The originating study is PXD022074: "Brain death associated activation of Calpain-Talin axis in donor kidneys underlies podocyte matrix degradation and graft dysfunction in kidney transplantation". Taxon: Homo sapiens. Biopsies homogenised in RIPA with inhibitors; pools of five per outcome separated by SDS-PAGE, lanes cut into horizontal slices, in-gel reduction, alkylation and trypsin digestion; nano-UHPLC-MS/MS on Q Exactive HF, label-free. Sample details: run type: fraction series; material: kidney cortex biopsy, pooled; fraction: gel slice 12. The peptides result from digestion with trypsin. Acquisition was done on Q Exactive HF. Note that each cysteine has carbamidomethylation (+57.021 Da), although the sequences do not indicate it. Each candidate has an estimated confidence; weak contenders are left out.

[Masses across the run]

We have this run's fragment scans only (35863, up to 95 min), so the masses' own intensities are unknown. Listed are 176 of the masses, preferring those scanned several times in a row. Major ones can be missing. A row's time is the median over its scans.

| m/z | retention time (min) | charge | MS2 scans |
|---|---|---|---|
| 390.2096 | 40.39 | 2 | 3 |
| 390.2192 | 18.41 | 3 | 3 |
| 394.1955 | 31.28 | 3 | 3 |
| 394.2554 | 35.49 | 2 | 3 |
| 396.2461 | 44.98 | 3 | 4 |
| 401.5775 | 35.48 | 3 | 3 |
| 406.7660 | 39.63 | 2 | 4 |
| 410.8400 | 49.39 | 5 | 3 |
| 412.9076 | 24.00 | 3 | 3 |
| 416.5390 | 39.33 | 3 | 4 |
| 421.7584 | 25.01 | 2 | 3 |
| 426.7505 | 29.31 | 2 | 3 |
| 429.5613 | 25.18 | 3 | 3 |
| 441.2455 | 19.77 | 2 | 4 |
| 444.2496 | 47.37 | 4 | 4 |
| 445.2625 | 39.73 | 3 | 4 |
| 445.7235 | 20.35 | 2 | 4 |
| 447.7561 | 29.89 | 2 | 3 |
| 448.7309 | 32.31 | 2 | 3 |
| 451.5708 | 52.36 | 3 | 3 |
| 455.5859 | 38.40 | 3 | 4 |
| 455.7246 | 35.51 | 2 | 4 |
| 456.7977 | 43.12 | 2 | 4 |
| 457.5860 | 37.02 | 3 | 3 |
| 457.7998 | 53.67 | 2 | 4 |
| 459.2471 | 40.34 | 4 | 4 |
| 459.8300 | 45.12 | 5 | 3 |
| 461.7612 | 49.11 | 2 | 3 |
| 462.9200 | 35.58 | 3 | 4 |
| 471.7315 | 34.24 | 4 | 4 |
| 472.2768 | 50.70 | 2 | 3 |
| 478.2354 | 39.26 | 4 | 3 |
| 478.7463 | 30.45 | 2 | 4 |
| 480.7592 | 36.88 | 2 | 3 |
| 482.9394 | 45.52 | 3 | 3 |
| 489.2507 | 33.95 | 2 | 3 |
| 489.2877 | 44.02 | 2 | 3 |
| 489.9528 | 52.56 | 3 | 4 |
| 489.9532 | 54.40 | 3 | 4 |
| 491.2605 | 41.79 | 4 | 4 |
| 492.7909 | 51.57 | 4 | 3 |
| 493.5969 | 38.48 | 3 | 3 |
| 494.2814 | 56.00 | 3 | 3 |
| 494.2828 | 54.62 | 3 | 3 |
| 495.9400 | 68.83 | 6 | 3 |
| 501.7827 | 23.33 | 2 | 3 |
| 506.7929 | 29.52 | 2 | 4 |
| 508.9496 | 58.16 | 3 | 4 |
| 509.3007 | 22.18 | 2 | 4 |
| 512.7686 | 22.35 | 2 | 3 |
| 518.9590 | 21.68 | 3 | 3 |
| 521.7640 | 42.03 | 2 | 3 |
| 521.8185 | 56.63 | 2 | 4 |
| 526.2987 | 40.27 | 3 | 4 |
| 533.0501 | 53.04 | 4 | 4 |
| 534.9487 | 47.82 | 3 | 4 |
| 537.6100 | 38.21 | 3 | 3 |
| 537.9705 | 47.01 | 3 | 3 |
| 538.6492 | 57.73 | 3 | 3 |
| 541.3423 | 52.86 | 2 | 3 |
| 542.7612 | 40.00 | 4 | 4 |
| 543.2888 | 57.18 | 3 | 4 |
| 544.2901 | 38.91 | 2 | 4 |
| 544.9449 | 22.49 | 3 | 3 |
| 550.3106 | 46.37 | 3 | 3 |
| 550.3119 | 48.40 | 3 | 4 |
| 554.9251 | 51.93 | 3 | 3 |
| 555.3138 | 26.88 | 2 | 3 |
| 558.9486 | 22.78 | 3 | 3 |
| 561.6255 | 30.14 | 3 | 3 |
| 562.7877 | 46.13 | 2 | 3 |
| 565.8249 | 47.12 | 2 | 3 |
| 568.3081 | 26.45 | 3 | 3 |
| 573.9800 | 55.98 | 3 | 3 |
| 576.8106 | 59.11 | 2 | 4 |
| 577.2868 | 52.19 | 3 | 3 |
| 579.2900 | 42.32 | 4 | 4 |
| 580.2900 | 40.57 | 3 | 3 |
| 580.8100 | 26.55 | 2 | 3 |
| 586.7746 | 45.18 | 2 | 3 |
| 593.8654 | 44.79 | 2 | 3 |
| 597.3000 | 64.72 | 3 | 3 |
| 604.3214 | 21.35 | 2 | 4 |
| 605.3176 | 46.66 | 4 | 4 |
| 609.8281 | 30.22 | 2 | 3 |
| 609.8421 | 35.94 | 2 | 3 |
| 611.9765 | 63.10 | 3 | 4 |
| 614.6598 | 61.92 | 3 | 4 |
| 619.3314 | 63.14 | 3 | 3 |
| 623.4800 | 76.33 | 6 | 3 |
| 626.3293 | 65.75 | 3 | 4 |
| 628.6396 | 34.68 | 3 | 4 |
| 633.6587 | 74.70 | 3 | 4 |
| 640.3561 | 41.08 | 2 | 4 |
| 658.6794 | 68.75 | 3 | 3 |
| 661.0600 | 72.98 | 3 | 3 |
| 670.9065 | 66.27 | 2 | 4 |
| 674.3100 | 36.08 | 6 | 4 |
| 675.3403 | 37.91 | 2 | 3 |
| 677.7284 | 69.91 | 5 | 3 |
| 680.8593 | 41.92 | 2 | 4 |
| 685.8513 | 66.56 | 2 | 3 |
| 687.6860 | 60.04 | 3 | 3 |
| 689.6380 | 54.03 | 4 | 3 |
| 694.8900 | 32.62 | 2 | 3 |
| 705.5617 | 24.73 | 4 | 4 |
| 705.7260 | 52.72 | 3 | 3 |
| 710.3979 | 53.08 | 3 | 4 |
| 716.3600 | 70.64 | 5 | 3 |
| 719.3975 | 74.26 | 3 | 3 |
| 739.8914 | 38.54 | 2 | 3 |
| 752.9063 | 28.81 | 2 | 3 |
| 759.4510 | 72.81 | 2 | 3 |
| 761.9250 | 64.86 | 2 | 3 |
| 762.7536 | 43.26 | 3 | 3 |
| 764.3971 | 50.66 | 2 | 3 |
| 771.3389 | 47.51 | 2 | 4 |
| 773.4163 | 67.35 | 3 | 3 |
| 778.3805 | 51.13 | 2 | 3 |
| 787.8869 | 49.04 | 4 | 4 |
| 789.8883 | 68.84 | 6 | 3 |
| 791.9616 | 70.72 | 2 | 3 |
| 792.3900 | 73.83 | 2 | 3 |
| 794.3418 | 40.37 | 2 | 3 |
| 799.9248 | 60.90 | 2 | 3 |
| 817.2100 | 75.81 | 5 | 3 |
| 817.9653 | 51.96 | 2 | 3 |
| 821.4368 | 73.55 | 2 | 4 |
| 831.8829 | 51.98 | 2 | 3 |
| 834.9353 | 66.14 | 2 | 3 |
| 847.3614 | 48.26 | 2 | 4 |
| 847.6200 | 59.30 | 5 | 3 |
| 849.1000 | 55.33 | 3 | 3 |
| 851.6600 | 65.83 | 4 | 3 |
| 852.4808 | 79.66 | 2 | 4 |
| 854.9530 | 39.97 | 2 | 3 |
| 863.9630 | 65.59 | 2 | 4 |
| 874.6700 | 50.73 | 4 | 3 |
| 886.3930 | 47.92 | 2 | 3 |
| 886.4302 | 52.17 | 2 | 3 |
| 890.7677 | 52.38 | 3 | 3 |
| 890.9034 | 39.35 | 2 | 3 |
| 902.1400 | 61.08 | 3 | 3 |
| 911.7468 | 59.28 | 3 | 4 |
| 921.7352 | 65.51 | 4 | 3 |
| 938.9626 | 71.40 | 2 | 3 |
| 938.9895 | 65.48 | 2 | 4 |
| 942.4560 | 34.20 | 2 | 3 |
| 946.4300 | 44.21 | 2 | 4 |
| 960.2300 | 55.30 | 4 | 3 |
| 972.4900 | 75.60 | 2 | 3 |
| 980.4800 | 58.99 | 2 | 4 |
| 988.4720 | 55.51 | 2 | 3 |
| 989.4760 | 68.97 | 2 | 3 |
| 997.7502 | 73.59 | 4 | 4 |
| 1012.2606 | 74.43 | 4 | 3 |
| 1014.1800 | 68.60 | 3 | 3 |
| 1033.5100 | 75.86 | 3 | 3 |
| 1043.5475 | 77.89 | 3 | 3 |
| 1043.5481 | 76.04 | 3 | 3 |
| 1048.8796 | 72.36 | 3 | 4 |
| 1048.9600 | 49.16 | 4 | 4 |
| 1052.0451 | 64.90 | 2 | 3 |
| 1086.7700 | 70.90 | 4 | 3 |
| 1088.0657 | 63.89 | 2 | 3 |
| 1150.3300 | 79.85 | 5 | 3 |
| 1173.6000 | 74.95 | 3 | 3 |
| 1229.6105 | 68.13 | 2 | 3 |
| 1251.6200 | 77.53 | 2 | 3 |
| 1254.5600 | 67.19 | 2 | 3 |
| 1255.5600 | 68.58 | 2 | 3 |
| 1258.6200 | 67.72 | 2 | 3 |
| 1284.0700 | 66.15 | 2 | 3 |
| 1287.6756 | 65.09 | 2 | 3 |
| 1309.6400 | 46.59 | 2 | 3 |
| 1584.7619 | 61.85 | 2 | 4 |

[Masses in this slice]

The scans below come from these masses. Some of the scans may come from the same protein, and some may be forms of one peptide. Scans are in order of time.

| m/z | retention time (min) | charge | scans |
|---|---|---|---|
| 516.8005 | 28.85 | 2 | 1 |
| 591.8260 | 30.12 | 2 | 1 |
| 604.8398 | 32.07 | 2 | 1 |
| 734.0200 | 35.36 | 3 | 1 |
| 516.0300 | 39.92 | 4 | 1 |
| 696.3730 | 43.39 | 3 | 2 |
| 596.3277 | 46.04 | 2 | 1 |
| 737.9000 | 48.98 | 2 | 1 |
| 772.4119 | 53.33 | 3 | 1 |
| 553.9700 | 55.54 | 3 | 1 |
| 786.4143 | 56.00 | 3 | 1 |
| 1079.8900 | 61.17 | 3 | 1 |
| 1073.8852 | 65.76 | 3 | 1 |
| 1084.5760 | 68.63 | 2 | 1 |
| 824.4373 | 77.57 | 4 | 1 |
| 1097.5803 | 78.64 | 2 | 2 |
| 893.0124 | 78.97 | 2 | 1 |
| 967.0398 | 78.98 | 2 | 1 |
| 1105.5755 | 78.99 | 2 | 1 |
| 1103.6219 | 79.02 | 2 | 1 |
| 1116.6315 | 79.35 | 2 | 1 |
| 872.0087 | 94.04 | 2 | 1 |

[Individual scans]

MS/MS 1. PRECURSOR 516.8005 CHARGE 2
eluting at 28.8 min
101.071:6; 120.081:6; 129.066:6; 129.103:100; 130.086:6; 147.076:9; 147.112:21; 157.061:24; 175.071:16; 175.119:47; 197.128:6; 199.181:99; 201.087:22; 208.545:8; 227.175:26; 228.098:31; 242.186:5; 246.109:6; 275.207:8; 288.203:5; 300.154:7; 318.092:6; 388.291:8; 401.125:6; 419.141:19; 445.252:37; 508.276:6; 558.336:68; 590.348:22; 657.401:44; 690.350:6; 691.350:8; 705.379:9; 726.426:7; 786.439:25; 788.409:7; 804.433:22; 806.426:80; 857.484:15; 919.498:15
First choice: LLTDSDLKK (confidence 99%)
From: Protein PALS2 (PALS2, Q9NZW5)
Fragment assignments: 147.112 [y1+], 275.207 [y2+], 388.291 [y3+], 590.348 [y5+], 705.379 [y6+], 806.426 [y7+], 919.498 [y8+], 227.175 [b2+], 129.103 [y1-H2O+], 130.086 [y1-NH3+], 788.409 [y7-H2O+], 199.181 [a2+], 318.092 [internal DSD], 419.141 [internal TDSD]

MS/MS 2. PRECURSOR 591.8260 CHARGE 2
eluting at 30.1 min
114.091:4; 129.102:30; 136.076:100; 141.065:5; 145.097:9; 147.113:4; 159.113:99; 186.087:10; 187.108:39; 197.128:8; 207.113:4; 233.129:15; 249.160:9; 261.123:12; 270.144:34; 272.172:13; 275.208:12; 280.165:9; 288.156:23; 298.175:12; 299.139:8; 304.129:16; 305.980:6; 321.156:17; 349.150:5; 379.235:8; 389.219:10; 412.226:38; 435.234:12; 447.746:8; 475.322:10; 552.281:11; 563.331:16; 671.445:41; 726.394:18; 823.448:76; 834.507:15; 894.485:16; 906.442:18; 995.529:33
First choice: SVTAPYKYPR at M+1 (confidence 90%)
From: Acyl-coenzyme A synthetase ACSM2A, mitochondrial (ACSM2A, Q08AH3) (or a close relative)
Fragment assignments: 272.172 [y2+], 435.234 [y3+], 563.331 [y4+], 726.394 [y5+], 823.448 [y6+], 412.226 [y6++], 894.485 [y7+], 447.746 [y7++], 995.529 [y8+], 187.108 [b2+], 288.156 [b3+], 270.144 [b3-H2O+], 159.113 [a2+], 233.129 [internal PY-CO], 261.123 [internal PY], 389.219 [internal PYK], 552.281 [internal PYKY], 136.076 [immonium Y]
Looks chimeric with: GGAYYPVTVKK (2+), giving 147.113 [y1+], 186.087 [b3+], 275.208 [y2+], 349.150 [b4+], 475.322 [y4+], 671.445 [y6+], 834.507 [y7+]

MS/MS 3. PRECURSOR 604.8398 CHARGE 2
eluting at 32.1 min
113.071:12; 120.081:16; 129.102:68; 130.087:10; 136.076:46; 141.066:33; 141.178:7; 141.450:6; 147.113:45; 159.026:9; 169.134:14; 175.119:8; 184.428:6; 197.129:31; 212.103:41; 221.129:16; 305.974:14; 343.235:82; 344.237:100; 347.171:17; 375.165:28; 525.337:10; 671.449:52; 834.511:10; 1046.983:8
First choice: [Delta:H(2)C(2)]-GGAYYPVTVKK (confidence 80%)
From: Methylcrotonoyl-CoA carboxylase beta chain, mitochondrial (MCCC2, Q9HCC0), if the peptide is right
Fragment assignments: 147.113 [y1+], 671.449 [y6+], 834.511 [y7+], 141.066 [b2+], 212.103 [b3+], 375.165 [b4+], 129.102 [y1-H2O+], 130.087 [y1-NH3+], 113.071 [a2+], 347.171 [a4+], 169.134 [internal PV-CO], 197.129 [internal PV], 525.337 [internal PVTVK], 136.076 [immonium Y]

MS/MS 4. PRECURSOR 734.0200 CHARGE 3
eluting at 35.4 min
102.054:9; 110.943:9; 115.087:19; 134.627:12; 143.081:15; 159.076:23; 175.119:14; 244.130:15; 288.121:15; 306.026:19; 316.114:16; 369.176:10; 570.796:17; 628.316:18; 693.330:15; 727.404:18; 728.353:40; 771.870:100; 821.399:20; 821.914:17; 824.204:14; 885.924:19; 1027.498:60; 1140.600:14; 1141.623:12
First choice: AATGEEVSAEDLGGADLHCR[Methyl]K (confidence 80%)
From: Methylcrotonoyl-CoA carboxylase beta chain, mitochondrial (MCCC2, Q9HCC0), if the peptide is right
Fragment assignments: 727.404 [y5+], 1027.498 [y9+], 1140.600 [y10+], 570.796 [y10++], 628.316 [y11++], 728.353 [y13++], 771.870 [y14++], 821.399 [y15++], 885.924 [y16++], 143.081 [b2+], 244.130 [b3+], 115.087 [a2+], 159.076 [internal TG], 288.121 [internal TGE], 316.114 [internal GEE], 102.054 [immonium E]

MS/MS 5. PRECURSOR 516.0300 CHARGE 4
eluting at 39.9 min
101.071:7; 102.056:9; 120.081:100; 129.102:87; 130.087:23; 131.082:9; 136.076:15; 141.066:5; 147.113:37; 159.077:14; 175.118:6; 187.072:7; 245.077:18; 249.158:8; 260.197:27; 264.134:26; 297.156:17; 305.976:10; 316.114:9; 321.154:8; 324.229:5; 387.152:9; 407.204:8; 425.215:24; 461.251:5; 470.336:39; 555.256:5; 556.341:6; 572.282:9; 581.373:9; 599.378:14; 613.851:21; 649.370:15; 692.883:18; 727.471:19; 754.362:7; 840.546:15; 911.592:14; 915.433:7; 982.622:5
First choice: EGKQFSSADEAALKEPIIK (confidence 90%)
From: Methylcrotonoyl-CoA carboxylase beta chain, mitochondrial (MCCC2, Q9HCC0)
Fragment assignments: 147.113 [y1+], 260.197 [y2+], 470.336 [y4+], 599.378 [y5+], 727.471 [y6+], 840.546 [y7+], 911.592 [y8+], 982.622 [y9+], 556.341 [y10++], 613.851 [y11++], 649.370 [y12++], 692.883 [y13++], 187.072 [b2+], 129.102 [y1-H2O+], 130.087 [y1-NH3+], 581.373 [y5-H2O+], 297.156 [b3-H2O+], 425.215 [b4-H2O+], 572.282 [b5-H2O+], 102.056 [a1+], 159.077 [a2+], 245.077 [internal DE], 316.114 [internal ADE], 324.229 [internal PII], 387.152 [internal ADEA], 461.251 [internal GKQF], 101.071 [immonium Q], 120.081 [immonium F]

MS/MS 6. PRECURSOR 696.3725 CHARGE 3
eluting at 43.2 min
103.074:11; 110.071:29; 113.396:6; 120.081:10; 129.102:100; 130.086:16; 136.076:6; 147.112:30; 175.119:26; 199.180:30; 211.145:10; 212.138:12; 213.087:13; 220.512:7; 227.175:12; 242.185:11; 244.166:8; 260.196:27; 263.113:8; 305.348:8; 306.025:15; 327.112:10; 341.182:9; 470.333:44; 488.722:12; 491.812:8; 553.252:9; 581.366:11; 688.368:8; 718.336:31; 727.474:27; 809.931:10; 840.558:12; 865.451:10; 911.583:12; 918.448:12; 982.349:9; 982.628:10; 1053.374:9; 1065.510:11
Against scan 5, the neutral mass is about 26.00 Da heavier. Shared peaks include scan 5's y1+, y2+, y4+, y6+, y7+, y8+ and y9+.
First choice: [Delta:H(2)C(2)]-EGKQFSSADEAALKEPIIK (confidence 85%)
From: Methylcrotonoyl-CoA carboxylase beta chain, mitochondrial (MCCC2, Q9HCC0)
Fragment assignments: 147.112 [y1+], 260.196 [y2+], 470.333 [y4+], 727.474 [y6+], 840.558 [y7+], 911.583 [y8+], 982.628 [y9+], 491.812 [y9++], 809.931 [y15++], 213.087 [b2+], 341.182 [b3+], 488.722 [b9++], 553.252 [b10++], 129.102 [y1-H2O+], 130.086 [y1-NH3+], 242.185 [y2-H2O+], 581.366 [y5-H2O+], 865.451 [y16-NH3++], 199.180 [internal II-CO], 211.145 [internal PI], 227.175 [internal II], 120.081 [immonium F]

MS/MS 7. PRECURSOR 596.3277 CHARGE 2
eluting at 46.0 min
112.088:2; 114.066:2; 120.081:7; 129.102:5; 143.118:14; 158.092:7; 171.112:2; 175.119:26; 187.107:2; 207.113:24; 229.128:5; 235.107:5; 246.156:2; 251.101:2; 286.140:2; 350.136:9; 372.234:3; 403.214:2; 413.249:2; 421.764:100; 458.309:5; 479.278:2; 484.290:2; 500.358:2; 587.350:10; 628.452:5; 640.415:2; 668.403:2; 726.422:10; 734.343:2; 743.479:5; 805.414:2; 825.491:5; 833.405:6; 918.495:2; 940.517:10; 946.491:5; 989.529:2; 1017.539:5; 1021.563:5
First choice: SFDVREVIAR (confidence 99%)
From: Methylcrotonoyl-CoA carboxylase beta chain, mitochondrial (MCCC2, Q9HCC0)
Fragment assignments: 175.119 [y1+], 246.156 [y2+], 458.309 [y4+], 587.350 [y5+], 372.234 [y6++], 421.764 [y7++], 479.278 [y8++], 235.107 [b2+], 350.136 [b3+], 734.343 [b6+], 833.405 [b7+], 946.491 [b8+], 1017.539 [b9+], 158.092 [y1-NH3+], 229.128 [y2-NH3+], 726.422 [y6-NH3+], 825.491 [y7-NH3+], 413.249 [y7-NH3++], 940.517 [y8-NH3+], 207.113 [a2+], 484.290 [internal VREV], 112.088 [immonium R-NH3], 120.081 [immonium F]
Looks chimeric with: GIDYDKLIVR (2+), giving 171.112 [b2+], 286.140 [b3+], 500.358 [y4+], 628.452 [y5+], 743.479 [y6+], 805.414 [b7+], 918.495 [b8+], 1021.563 [y8+]

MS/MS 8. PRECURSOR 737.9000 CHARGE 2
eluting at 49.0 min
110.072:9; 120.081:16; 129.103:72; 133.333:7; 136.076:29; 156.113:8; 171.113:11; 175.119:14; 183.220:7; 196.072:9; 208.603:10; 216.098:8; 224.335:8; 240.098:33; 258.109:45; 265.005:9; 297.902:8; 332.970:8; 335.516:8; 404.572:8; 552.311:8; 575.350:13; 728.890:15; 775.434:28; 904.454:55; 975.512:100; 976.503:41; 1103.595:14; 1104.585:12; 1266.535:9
First choice: unidentified

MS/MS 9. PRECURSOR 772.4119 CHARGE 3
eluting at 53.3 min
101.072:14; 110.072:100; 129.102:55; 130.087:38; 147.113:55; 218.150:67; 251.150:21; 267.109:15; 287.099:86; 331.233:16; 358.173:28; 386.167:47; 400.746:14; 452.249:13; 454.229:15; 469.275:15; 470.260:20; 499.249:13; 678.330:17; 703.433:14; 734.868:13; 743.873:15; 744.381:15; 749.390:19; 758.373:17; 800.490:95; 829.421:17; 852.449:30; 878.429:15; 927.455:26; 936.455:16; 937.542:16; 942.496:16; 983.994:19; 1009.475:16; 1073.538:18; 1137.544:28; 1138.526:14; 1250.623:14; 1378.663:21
First choice: DGNVLLHEMQIQHPTASLIAK (confidence 99%)
From: T-complex protein 1 subunit zeta (CCT6A, P40227)
Fragment assignments: 147.113 [y1+], 218.150 [y2+], 331.233 [y3+], 703.433 [y7+], 800.490 [y8+], 400.746 [y8++], 937.542 [y9+], 469.275 [y9++], 852.449 [y15++], 287.099 [b3+], 386.167 [b4+], 499.249 [b5+], 749.390 [b7+], 878.429 [b8+], 1009.475 [b9+], 1137.544 [b10+], 1250.623 [b11+], 1378.663 [b12+], 758.373 [b13++], 936.455 [b17++], 129.102 [y1-H2O+], 130.087 [y1-NH3+], 927.455 [b17-H2O++], 983.994 [b18-H2O++], 358.173 [a4+], 251.150 [internal LH], 267.109 [internal HE], 470.260 [internal PTASL], 101.072 [immonium Q], 110.072 [immonium H]

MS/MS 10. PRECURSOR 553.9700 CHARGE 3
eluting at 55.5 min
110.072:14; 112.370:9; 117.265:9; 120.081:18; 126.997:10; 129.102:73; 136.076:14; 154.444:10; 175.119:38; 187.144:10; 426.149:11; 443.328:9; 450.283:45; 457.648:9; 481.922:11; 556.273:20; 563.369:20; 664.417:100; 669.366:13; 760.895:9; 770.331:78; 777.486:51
First choice: [Acetyl]-GDPSKQDILTIFKR (confidence 90%)
From: ADP-ribosylation factor GTPase-activating protein 3 (ARFGAP3, Q9NP61)
Fragment assignments: 175.119 [y1+], 450.283 [y3+], 563.369 [y4+], 664.417 [y5+], 770.331 [b7+], 556.273 [internal PSKQD], 120.081 [immonium F]

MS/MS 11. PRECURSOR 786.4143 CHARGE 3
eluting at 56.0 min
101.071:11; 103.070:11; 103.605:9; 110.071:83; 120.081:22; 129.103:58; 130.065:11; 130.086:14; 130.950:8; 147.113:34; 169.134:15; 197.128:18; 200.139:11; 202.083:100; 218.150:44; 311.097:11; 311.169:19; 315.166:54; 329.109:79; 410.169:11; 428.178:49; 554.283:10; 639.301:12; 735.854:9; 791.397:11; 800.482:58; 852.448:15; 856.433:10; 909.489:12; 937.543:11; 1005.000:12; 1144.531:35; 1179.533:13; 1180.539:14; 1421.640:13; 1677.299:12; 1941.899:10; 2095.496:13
First choice: [Acetyl]-DGNVLLHEMQIQHPTASLIAK (confidence 35%)
From: T-complex protein 1 subunit zeta (CCT6A, P40227), if the peptide is right
Fragment assignments: 147.113 [y1+], 218.150 [y2+], 800.482 [y8+], 937.543 [y9+], 852.448 [y15++], 329.109 [b3+], 428.178 [b4+], 791.397 [b7+], 1179.533 [b10+], 129.103 [y1-H2O+], 130.086 [y1-NH3+], 200.139 [y2-H2O+], 311.097 [b3-H2O+], 410.169 [b4-H2O+], 1005.000 [b18-H2O++], 101.071 [immonium Q], 110.071 [immonium H], 1180.539 [b10+ 13C]

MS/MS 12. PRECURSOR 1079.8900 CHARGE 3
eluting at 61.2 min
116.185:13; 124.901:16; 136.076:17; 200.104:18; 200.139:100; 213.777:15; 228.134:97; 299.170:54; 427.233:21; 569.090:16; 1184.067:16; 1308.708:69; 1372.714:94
First choice: NIAQIAVVMGSCTAGGAYVPAM[Oxidation]ADENIIVRK at M+2 (confidence 55%)
From: Methylcrotonoyl-CoA carboxylase beta chain, mitochondrial (MCCC2, Q9HCC0), if the peptide is right
Fragment assignments: 1372.714 [y12+], 228.134 [b2+], 299.170 [b3+], 427.233 [b4+], 200.139 [a2+], 200.104 [internal AQ], 136.076 [immonium Y]

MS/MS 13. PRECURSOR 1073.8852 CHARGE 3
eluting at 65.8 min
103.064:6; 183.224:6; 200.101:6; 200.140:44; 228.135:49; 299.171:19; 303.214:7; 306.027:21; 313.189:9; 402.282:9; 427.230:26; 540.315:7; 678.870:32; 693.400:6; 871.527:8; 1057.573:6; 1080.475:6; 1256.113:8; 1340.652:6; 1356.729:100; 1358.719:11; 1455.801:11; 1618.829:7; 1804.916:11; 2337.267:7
First choice: NIAQIAVVMGSCTAGGAYVPAMADENIIVRK (confidence 90%)
From: Methylcrotonoyl-CoA carboxylase beta chain, mitochondrial (MCCC2, Q9HCC0)
Fragment assignments: 303.214 [y2+], 402.282 [y3+], 871.527 [y7+], 1356.729 [y12+], 678.870 [y12++], 1455.801 [y13+], 1340.652 [y26++], 228.135 [b2+], 299.171 [b3+], 427.230 [b4+], 540.315 [b5+], 693.400 [b7-NH3+], 200.140 [a2+], 313.189 [internal IAQ]

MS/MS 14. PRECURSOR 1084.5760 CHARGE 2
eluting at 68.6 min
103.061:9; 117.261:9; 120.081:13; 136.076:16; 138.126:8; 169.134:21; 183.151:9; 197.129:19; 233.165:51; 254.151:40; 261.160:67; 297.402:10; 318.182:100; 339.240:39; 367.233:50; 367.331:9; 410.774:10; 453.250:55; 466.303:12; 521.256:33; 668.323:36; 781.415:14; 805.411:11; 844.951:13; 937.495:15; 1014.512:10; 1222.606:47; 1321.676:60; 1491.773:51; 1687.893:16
First choice: IFGYPVGIVGNNGVLFSESAK (confidence 99%)
From: Methylcrotonoyl-CoA carboxylase beta chain, mitochondrial (MCCC2, Q9HCC0)
Fragment assignments: 521.256 [y5+], 668.323 [y6+], 781.415 [y7+], 937.495 [y9+], 1222.606 [y12+], 1321.676 [y13+], 1491.773 [y15+], 1687.893 [y17+], 261.160 [b2+], 318.182 [b3+], 233.165 [a2+], 169.134 [internal PV-CO], 197.129 [internal PV], 254.151 [internal PVG], 367.233 [internal PVGI], 466.303 [internal PVGIV], 120.081 [immonium F], 136.076 [immonium Y]

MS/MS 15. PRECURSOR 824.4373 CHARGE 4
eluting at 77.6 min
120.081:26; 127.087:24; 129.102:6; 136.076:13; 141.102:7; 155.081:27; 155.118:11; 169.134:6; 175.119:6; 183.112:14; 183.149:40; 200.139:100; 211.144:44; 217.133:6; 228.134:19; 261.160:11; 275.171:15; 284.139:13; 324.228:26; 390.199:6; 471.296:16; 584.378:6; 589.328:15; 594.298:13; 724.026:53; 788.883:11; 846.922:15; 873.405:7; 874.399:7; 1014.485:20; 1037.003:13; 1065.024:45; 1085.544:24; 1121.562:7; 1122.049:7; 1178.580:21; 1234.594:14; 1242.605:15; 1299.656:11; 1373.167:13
First choice: NIPLLFLQNITGFMVGREYEAEGIAKDGAK (confidence 90%)
From: Methylcrotonoyl-CoA carboxylase beta chain, mitochondrial (MCCC2, Q9HCC0)
Fragment assignments: 275.171 [y3+], 390.199 [y4+], 589.328 [y6+], 846.922 [y16++], 1014.485 [y19++], 1065.024 [y20++], 1121.562 [y21++], 1178.580 [y22++], 1242.605 [y23++], 228.134 [b2+], 129.102 [y1-H2O+], 1234.594 [y12-NH3+], 788.883 [y15-NH3++], 200.139 [a2+], 183.149 [internal IP-CO], 211.144 [internal IP], 261.160 [internal LF], 324.228 [internal IPL], 471.296 [internal PLLF], 584.378 [internal PLLFL], 120.081 [immonium F], 136.076 [immonium Y]

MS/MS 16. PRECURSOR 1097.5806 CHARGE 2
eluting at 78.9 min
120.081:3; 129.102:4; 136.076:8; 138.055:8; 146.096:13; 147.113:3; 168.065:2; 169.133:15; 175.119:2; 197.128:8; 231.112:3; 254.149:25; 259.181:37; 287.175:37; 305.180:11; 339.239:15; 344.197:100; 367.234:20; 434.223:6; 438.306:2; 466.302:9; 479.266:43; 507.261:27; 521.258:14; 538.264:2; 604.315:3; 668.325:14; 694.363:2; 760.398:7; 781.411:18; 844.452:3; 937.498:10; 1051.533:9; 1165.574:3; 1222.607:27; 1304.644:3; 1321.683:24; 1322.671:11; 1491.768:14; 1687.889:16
Relative to scan 14, the neutral mass is about 26.01 Da heavier. Recurring here: scan 14's y5+, y6+, y7+, y9+, y12+, y13+, y15+ and y17+. Moved by the same mass: scan 14's b2+ to 287.175, b3+ to 344.197.
First choice: [Delta:H(2)C(2)]-IFGYPVGIVGNNGVLFSESAK (confidence 90%)
From: Methylcrotonoyl-CoA carboxylase beta chain, mitochondrial (MCCC2, Q9HCC0)
Fragment assignments: 147.113 [y1+], 305.180 [y3+], 434.223 [y4+], 521.258 [y5+], 668.325 [y6+], 781.411 [y7+], 937.498 [y9+], 1051.533 [y10+], 1165.574 [y11+], 1222.607 [y12+], 1321.683 [y13+], 1491.768 [y15+], 1687.889 [y17+], 844.452 [y17++], 287.175 [b2+], 344.197 [b3+], 507.261 [b4+], 604.315 [b5+], 760.398 [b7+], 129.102 [y1-H2O+], 1304.644 [y13-NH3+], 259.181 [a2+], 479.266 [a4+], 169.133 [internal PV-CO], 197.128 [internal PV], 254.149 [internal PVG], 367.234 [internal PVGI], 466.302 [internal PVGIV], 120.081 [immonium F], 136.076 [immonium Y]

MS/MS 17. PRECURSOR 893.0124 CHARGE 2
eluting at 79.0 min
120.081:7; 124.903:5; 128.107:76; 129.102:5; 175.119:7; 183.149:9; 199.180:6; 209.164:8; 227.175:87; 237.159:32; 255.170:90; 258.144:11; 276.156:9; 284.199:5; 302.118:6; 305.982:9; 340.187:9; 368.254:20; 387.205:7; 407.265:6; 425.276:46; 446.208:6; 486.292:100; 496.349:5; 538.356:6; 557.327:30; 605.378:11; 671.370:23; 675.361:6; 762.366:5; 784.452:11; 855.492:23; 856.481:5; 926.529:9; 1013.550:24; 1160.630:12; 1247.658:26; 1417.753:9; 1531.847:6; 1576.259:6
First choice: [Acetyl]-LVLGLSFSAALNAPIEK (confidence 85%)
From: Methylcrotonoyl-CoA carboxylase beta chain, mitochondrial (MCCC2, Q9HCC0)
Fragment assignments: 276.156 [y2+], 486.292 [y4+], 557.327 [y5+], 671.370 [y6+], 784.452 [y7+], 855.492 [y8+], 926.529 [y9+], 1013.550 [y10+], 1160.630 [y11+], 1247.658 [y12+], 1417.753 [y14+], 255.170 [b2+], 368.254 [b3+], 425.276 [b4+], 538.356 [b5+], 129.102 [y1-H2O+], 258.144 [y2-H2O+], 237.159 [b2-H2O+], 407.265 [b4-H2O+], 128.107 [a1+], 227.175 [a2+], 284.199 [internal LGL], 340.187 [internal PIE], 120.081 [immonium F]

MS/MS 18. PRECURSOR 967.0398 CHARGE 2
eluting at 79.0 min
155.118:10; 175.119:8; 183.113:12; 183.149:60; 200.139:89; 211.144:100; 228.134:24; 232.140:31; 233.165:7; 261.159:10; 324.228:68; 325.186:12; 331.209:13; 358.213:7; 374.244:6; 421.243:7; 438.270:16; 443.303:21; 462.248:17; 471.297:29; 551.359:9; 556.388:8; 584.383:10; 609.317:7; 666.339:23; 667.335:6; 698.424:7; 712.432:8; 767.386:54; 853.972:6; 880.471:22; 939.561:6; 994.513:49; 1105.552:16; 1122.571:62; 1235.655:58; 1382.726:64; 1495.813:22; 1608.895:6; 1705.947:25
First choice: NIPLLFLQNITGFMVGR (confidence 99%)
From: Methylcrotonoyl-CoA carboxylase beta chain, mitochondrial (MCCC2, Q9HCC0)
Fragment assignments: 175.119 [y1+], 232.140 [y2+], 331.209 [y3+], 462.248 [y4+], 609.317 [y5+], 666.339 [y6+], 767.386 [y7+], 880.471 [y8+], 994.513 [y9+], 1122.571 [y10+], 1235.655 [y11+], 1382.726 [y12+], 1495.813 [y13+], 1608.895 [y14+], 1705.947 [y15+], 228.134 [b2+], 325.186 [b3+], 438.270 [b4+], 551.359 [b5+], 698.424 [b6+], 939.561 [b8+], 1105.552 [y10-NH3+], 421.243 [b4-NH3+], 200.139 [a2+], 183.149 [internal IP-CO], 211.144 [internal IP], 233.165 [internal LF-CO], 261.159 [internal LF], 324.228 [internal IPL], 374.244 [internal LLF], 471.297 [internal PLLF], 584.383 [internal PLLFL]

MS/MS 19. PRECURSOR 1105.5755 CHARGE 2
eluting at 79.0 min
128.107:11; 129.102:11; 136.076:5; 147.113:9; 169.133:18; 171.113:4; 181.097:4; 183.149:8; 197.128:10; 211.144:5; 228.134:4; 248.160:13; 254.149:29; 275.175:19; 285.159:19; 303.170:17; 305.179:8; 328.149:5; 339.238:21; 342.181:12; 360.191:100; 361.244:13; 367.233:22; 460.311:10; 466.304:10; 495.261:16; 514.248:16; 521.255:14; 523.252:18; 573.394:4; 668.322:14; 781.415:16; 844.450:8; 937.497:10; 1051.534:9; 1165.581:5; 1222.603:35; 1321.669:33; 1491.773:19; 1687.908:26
Compared with scan 14, the neutral mass is about 42.00 Da heavier. Recurring here: that scan's y5+, y6+, y7+, y9+, y12+, y13+, y15+ and y17+.
First choice: [Acetyl]-IFGYPVGIVGNNGVLFSESAK (confidence 85%)
From: Methylcrotonoyl-CoA carboxylase beta chain, mitochondrial (MCCC2, Q9HCC0)
Fragment assignments: 147.113 [y1+], 305.179 [y3+], 521.255 [y5+], 668.322 [y6+], 781.415 [y7+], 937.497 [y9+], 1051.534 [y10+], 1165.581 [y11+], 1222.603 [y12+], 1321.669 [y13+], 1491.773 [y15+], 1687.908 [y17+], 844.450 [y17++], 303.170 [b2+], 360.191 [b3+], 523.252 [b4+], 129.102 [y1-H2O+], 285.159 [b2-H2O+], 342.181 [b3-H2O+], 128.107 [a1+], 275.175 [a2+], 495.261 [a4+], 169.133 [internal PV-CO], 171.113 [internal GI], 197.128 [internal PV], 254.149 [internal PVG], 367.233 [internal PVGI], 466.304 [internal PVGIV], 136.076 [immonium Y]

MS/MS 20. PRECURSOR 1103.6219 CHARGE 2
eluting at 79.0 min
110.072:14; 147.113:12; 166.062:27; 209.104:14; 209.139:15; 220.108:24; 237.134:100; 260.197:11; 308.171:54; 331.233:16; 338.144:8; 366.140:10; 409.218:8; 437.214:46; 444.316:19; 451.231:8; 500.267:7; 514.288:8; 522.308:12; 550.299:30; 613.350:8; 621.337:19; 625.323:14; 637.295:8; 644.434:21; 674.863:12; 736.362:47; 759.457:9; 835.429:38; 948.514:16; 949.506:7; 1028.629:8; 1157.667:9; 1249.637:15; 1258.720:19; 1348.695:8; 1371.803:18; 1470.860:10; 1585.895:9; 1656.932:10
First choice: VHAELADVLTEAVVDSILAIK (confidence 99%)
From: T-complex protein 1 subunit zeta (CCT6A, P40227)
Fragment assignments: 147.113 [y1+], 260.197 [y2+], 331.233 [y3+], 444.316 [y4+], 644.434 [y6+], 759.457 [y7+], 1028.629 [y10+], 1157.667 [y11+], 1258.720 [y12+], 1371.803 [y13+], 1470.860 [y14+], 1585.895 [y15+], 1656.932 [y16+], 237.134 [b2+], 308.171 [b3+], 437.214 [b4+], 550.299 [b5+], 621.337 [b6+], 736.362 [b7+], 835.429 [b8+], 948.514 [b9+], 1249.637 [b12+], 625.323 [b12++], 1348.695 [b13+], 674.863 [b13++], 209.139 [a2+], 409.218 [a4+], 209.104 [internal HA], 338.144 [internal HAE], 451.231 [internal HAEL], 110.072 [immonium H]

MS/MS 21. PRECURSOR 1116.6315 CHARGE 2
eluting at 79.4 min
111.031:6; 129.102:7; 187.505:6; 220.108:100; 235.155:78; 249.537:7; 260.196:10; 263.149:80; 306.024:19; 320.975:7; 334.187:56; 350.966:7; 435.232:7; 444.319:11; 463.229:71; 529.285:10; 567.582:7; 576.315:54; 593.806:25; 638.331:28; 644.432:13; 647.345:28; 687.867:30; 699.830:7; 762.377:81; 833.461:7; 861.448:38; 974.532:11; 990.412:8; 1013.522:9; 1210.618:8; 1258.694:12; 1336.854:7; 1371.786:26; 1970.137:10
Compared with scan 20, the neutral mass is about 26.02 Da heavier. Shared peaks include scan 20's y2+, y4+ and y6+. Shifted by that mass: scan 20's b2+ to 263.149, b3+ to 334.187, b4+ to 463.229, b5+ to 576.315, b6+ to 647.345.
First choice: [Delta:H(2)C(2)]-VHAELADVLTEAVVDSILAIK (confidence 90%)
From: T-complex protein 1 subunit zeta (CCT6A, P40227)
Fragment assignments: 260.196 [y2+], 444.319 [y4+], 644.432 [y6+], 263.149 [b2+], 334.187 [b3+], 463.229 [b4+], 576.315 [b5+], 647.345 [b6+], 762.377 [b7+], 861.448 [b8+], 974.532 [b9+], 638.331 [b12++], 687.867 [b13++], 129.102 [y1-H2O+], 529.285 [b10-H2O++], 593.806 [b11-H2O++], 235.155 [a2+], 435.232 [a4+]

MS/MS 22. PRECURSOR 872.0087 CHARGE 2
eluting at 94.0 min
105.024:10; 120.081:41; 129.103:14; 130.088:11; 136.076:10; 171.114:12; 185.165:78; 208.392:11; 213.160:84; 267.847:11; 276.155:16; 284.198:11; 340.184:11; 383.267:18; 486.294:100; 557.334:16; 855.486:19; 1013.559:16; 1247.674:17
Against scan 17, the neutral mass is about 42.01 Da lighter. Shared peaks include that scan's y2+, y4+, y5+, y8+, y10+ and y12+. Moved by the same mass: scan 17's b2+ to 213.160, b4+ to 383.267.
First choice: LVLGLSFSAALNAPIEK (confidence 99%)
From: Methylcrotonoyl-CoA carboxylase beta chain, mitochondrial (MCCC2, Q9HCC0)
Fragment assignments: 276.155 [y2+], 486.294 [y4+], 557.334 [y5+], 855.486 [y8+], 1013.559 [y10+], 1247.674 [y12+], 213.160 [b2+], 383.267 [b4+], 129.103 [y1-H2O+], 130.088 [y1-NH3+], 185.165 [a2+], 171.114 [internal LG], 284.198 [internal LGL], 340.184 [internal PIE], 120.081 [immonium F]

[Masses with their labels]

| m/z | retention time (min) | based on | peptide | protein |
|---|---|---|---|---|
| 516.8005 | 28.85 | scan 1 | LLTDSDLKK | PALS2 |
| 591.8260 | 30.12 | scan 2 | SVTAPYKYPR at M+1 | ACSM2A (or a close relative) |
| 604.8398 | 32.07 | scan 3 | [Delta:H(2)C(2)]-GGAYYPVTVKK (uncertain) | MCCC2, if the peptide is right |
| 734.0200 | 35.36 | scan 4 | AATGEEVSAEDLGGADLHCR[Methyl]K (uncertain) | MCCC2, if the peptide is right |
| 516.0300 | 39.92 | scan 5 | EGKQFSSADEAALKEPIIK | MCCC2 |
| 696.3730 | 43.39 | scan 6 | [Delta:H(2)C(2)]-EGKQFSSADEAALKEPIIK | MCCC2 |
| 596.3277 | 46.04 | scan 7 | SFDVREVIAR | MCCC2 |
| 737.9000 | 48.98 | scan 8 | no label | - |
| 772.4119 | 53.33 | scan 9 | DGNVLLHEMQIQHPTASLIAK | CCT6A |
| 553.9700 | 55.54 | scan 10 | [Acetyl]-GDPSKQDILTIFKR | ARFGAP3 |
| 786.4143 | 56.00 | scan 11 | [Acetyl]-DGNVLLHEMQIQHPTASLIAK (only a guess) | CCT6A, if the peptide is right |
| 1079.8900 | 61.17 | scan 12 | NIAQIAVVMGSCTAGGAYVPAM[Oxidation]ADENIIVRK at M+2 (uncertain) | MCCC2, if the peptide is right |
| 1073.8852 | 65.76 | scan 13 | NIAQIAVVMGSCTAGGAYVPAMADENIIVRK | MCCC2 |
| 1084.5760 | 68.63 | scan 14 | IFGYPVGIVGNNGVLFSESAK | MCCC2 |
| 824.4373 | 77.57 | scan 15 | NIPLLFLQNITGFMVGREYEAEGIAKDGAK | MCCC2 |
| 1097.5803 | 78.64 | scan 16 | [Delta:H(2)C(2)]-IFGYPVGIVGNNGVLFSESAK | MCCC2 |
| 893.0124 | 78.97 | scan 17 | [Acetyl]-LVLGLSFSAALNAPIEK | MCCC2 |
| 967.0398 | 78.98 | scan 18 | NIPLLFLQNITGFMVGR | MCCC2 |
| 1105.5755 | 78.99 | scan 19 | [Acetyl]-IFGYPVGIVGNNGVLFSESAK | MCCC2 |
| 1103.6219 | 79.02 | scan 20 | VHAELADVLTEAVVDSILAIK | CCT6A |
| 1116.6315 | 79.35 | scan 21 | [Delta:H(2)C(2)]-VHAELADVLTEAVVDSILAIK | CCT6A |
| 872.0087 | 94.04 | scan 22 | LVLGLSFSAALNAPIEK | MCCC2 |

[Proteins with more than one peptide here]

- Scans 5, 6, 7, 13, 14, 15, 16, 17, 18, 19 and 22: 7 peptides of Methylcrotonoyl-CoA carboxylase beta chain, mitochondrial (MCCC2, Q9HCC0). These scans cover residues 205-235, 328-337, 362-382, 395-424, 493-511 and 539-555 of its 563 residues. Scans 3, 4 and 12 may belong here too.
- Scans 9, 20 and 21: 2 peptides of T-complex protein 1 subunit zeta (CCT6A, P40227). These scans cover residues 59-79 and 160-180 of its 531 residues. Scan 11 may belong here too.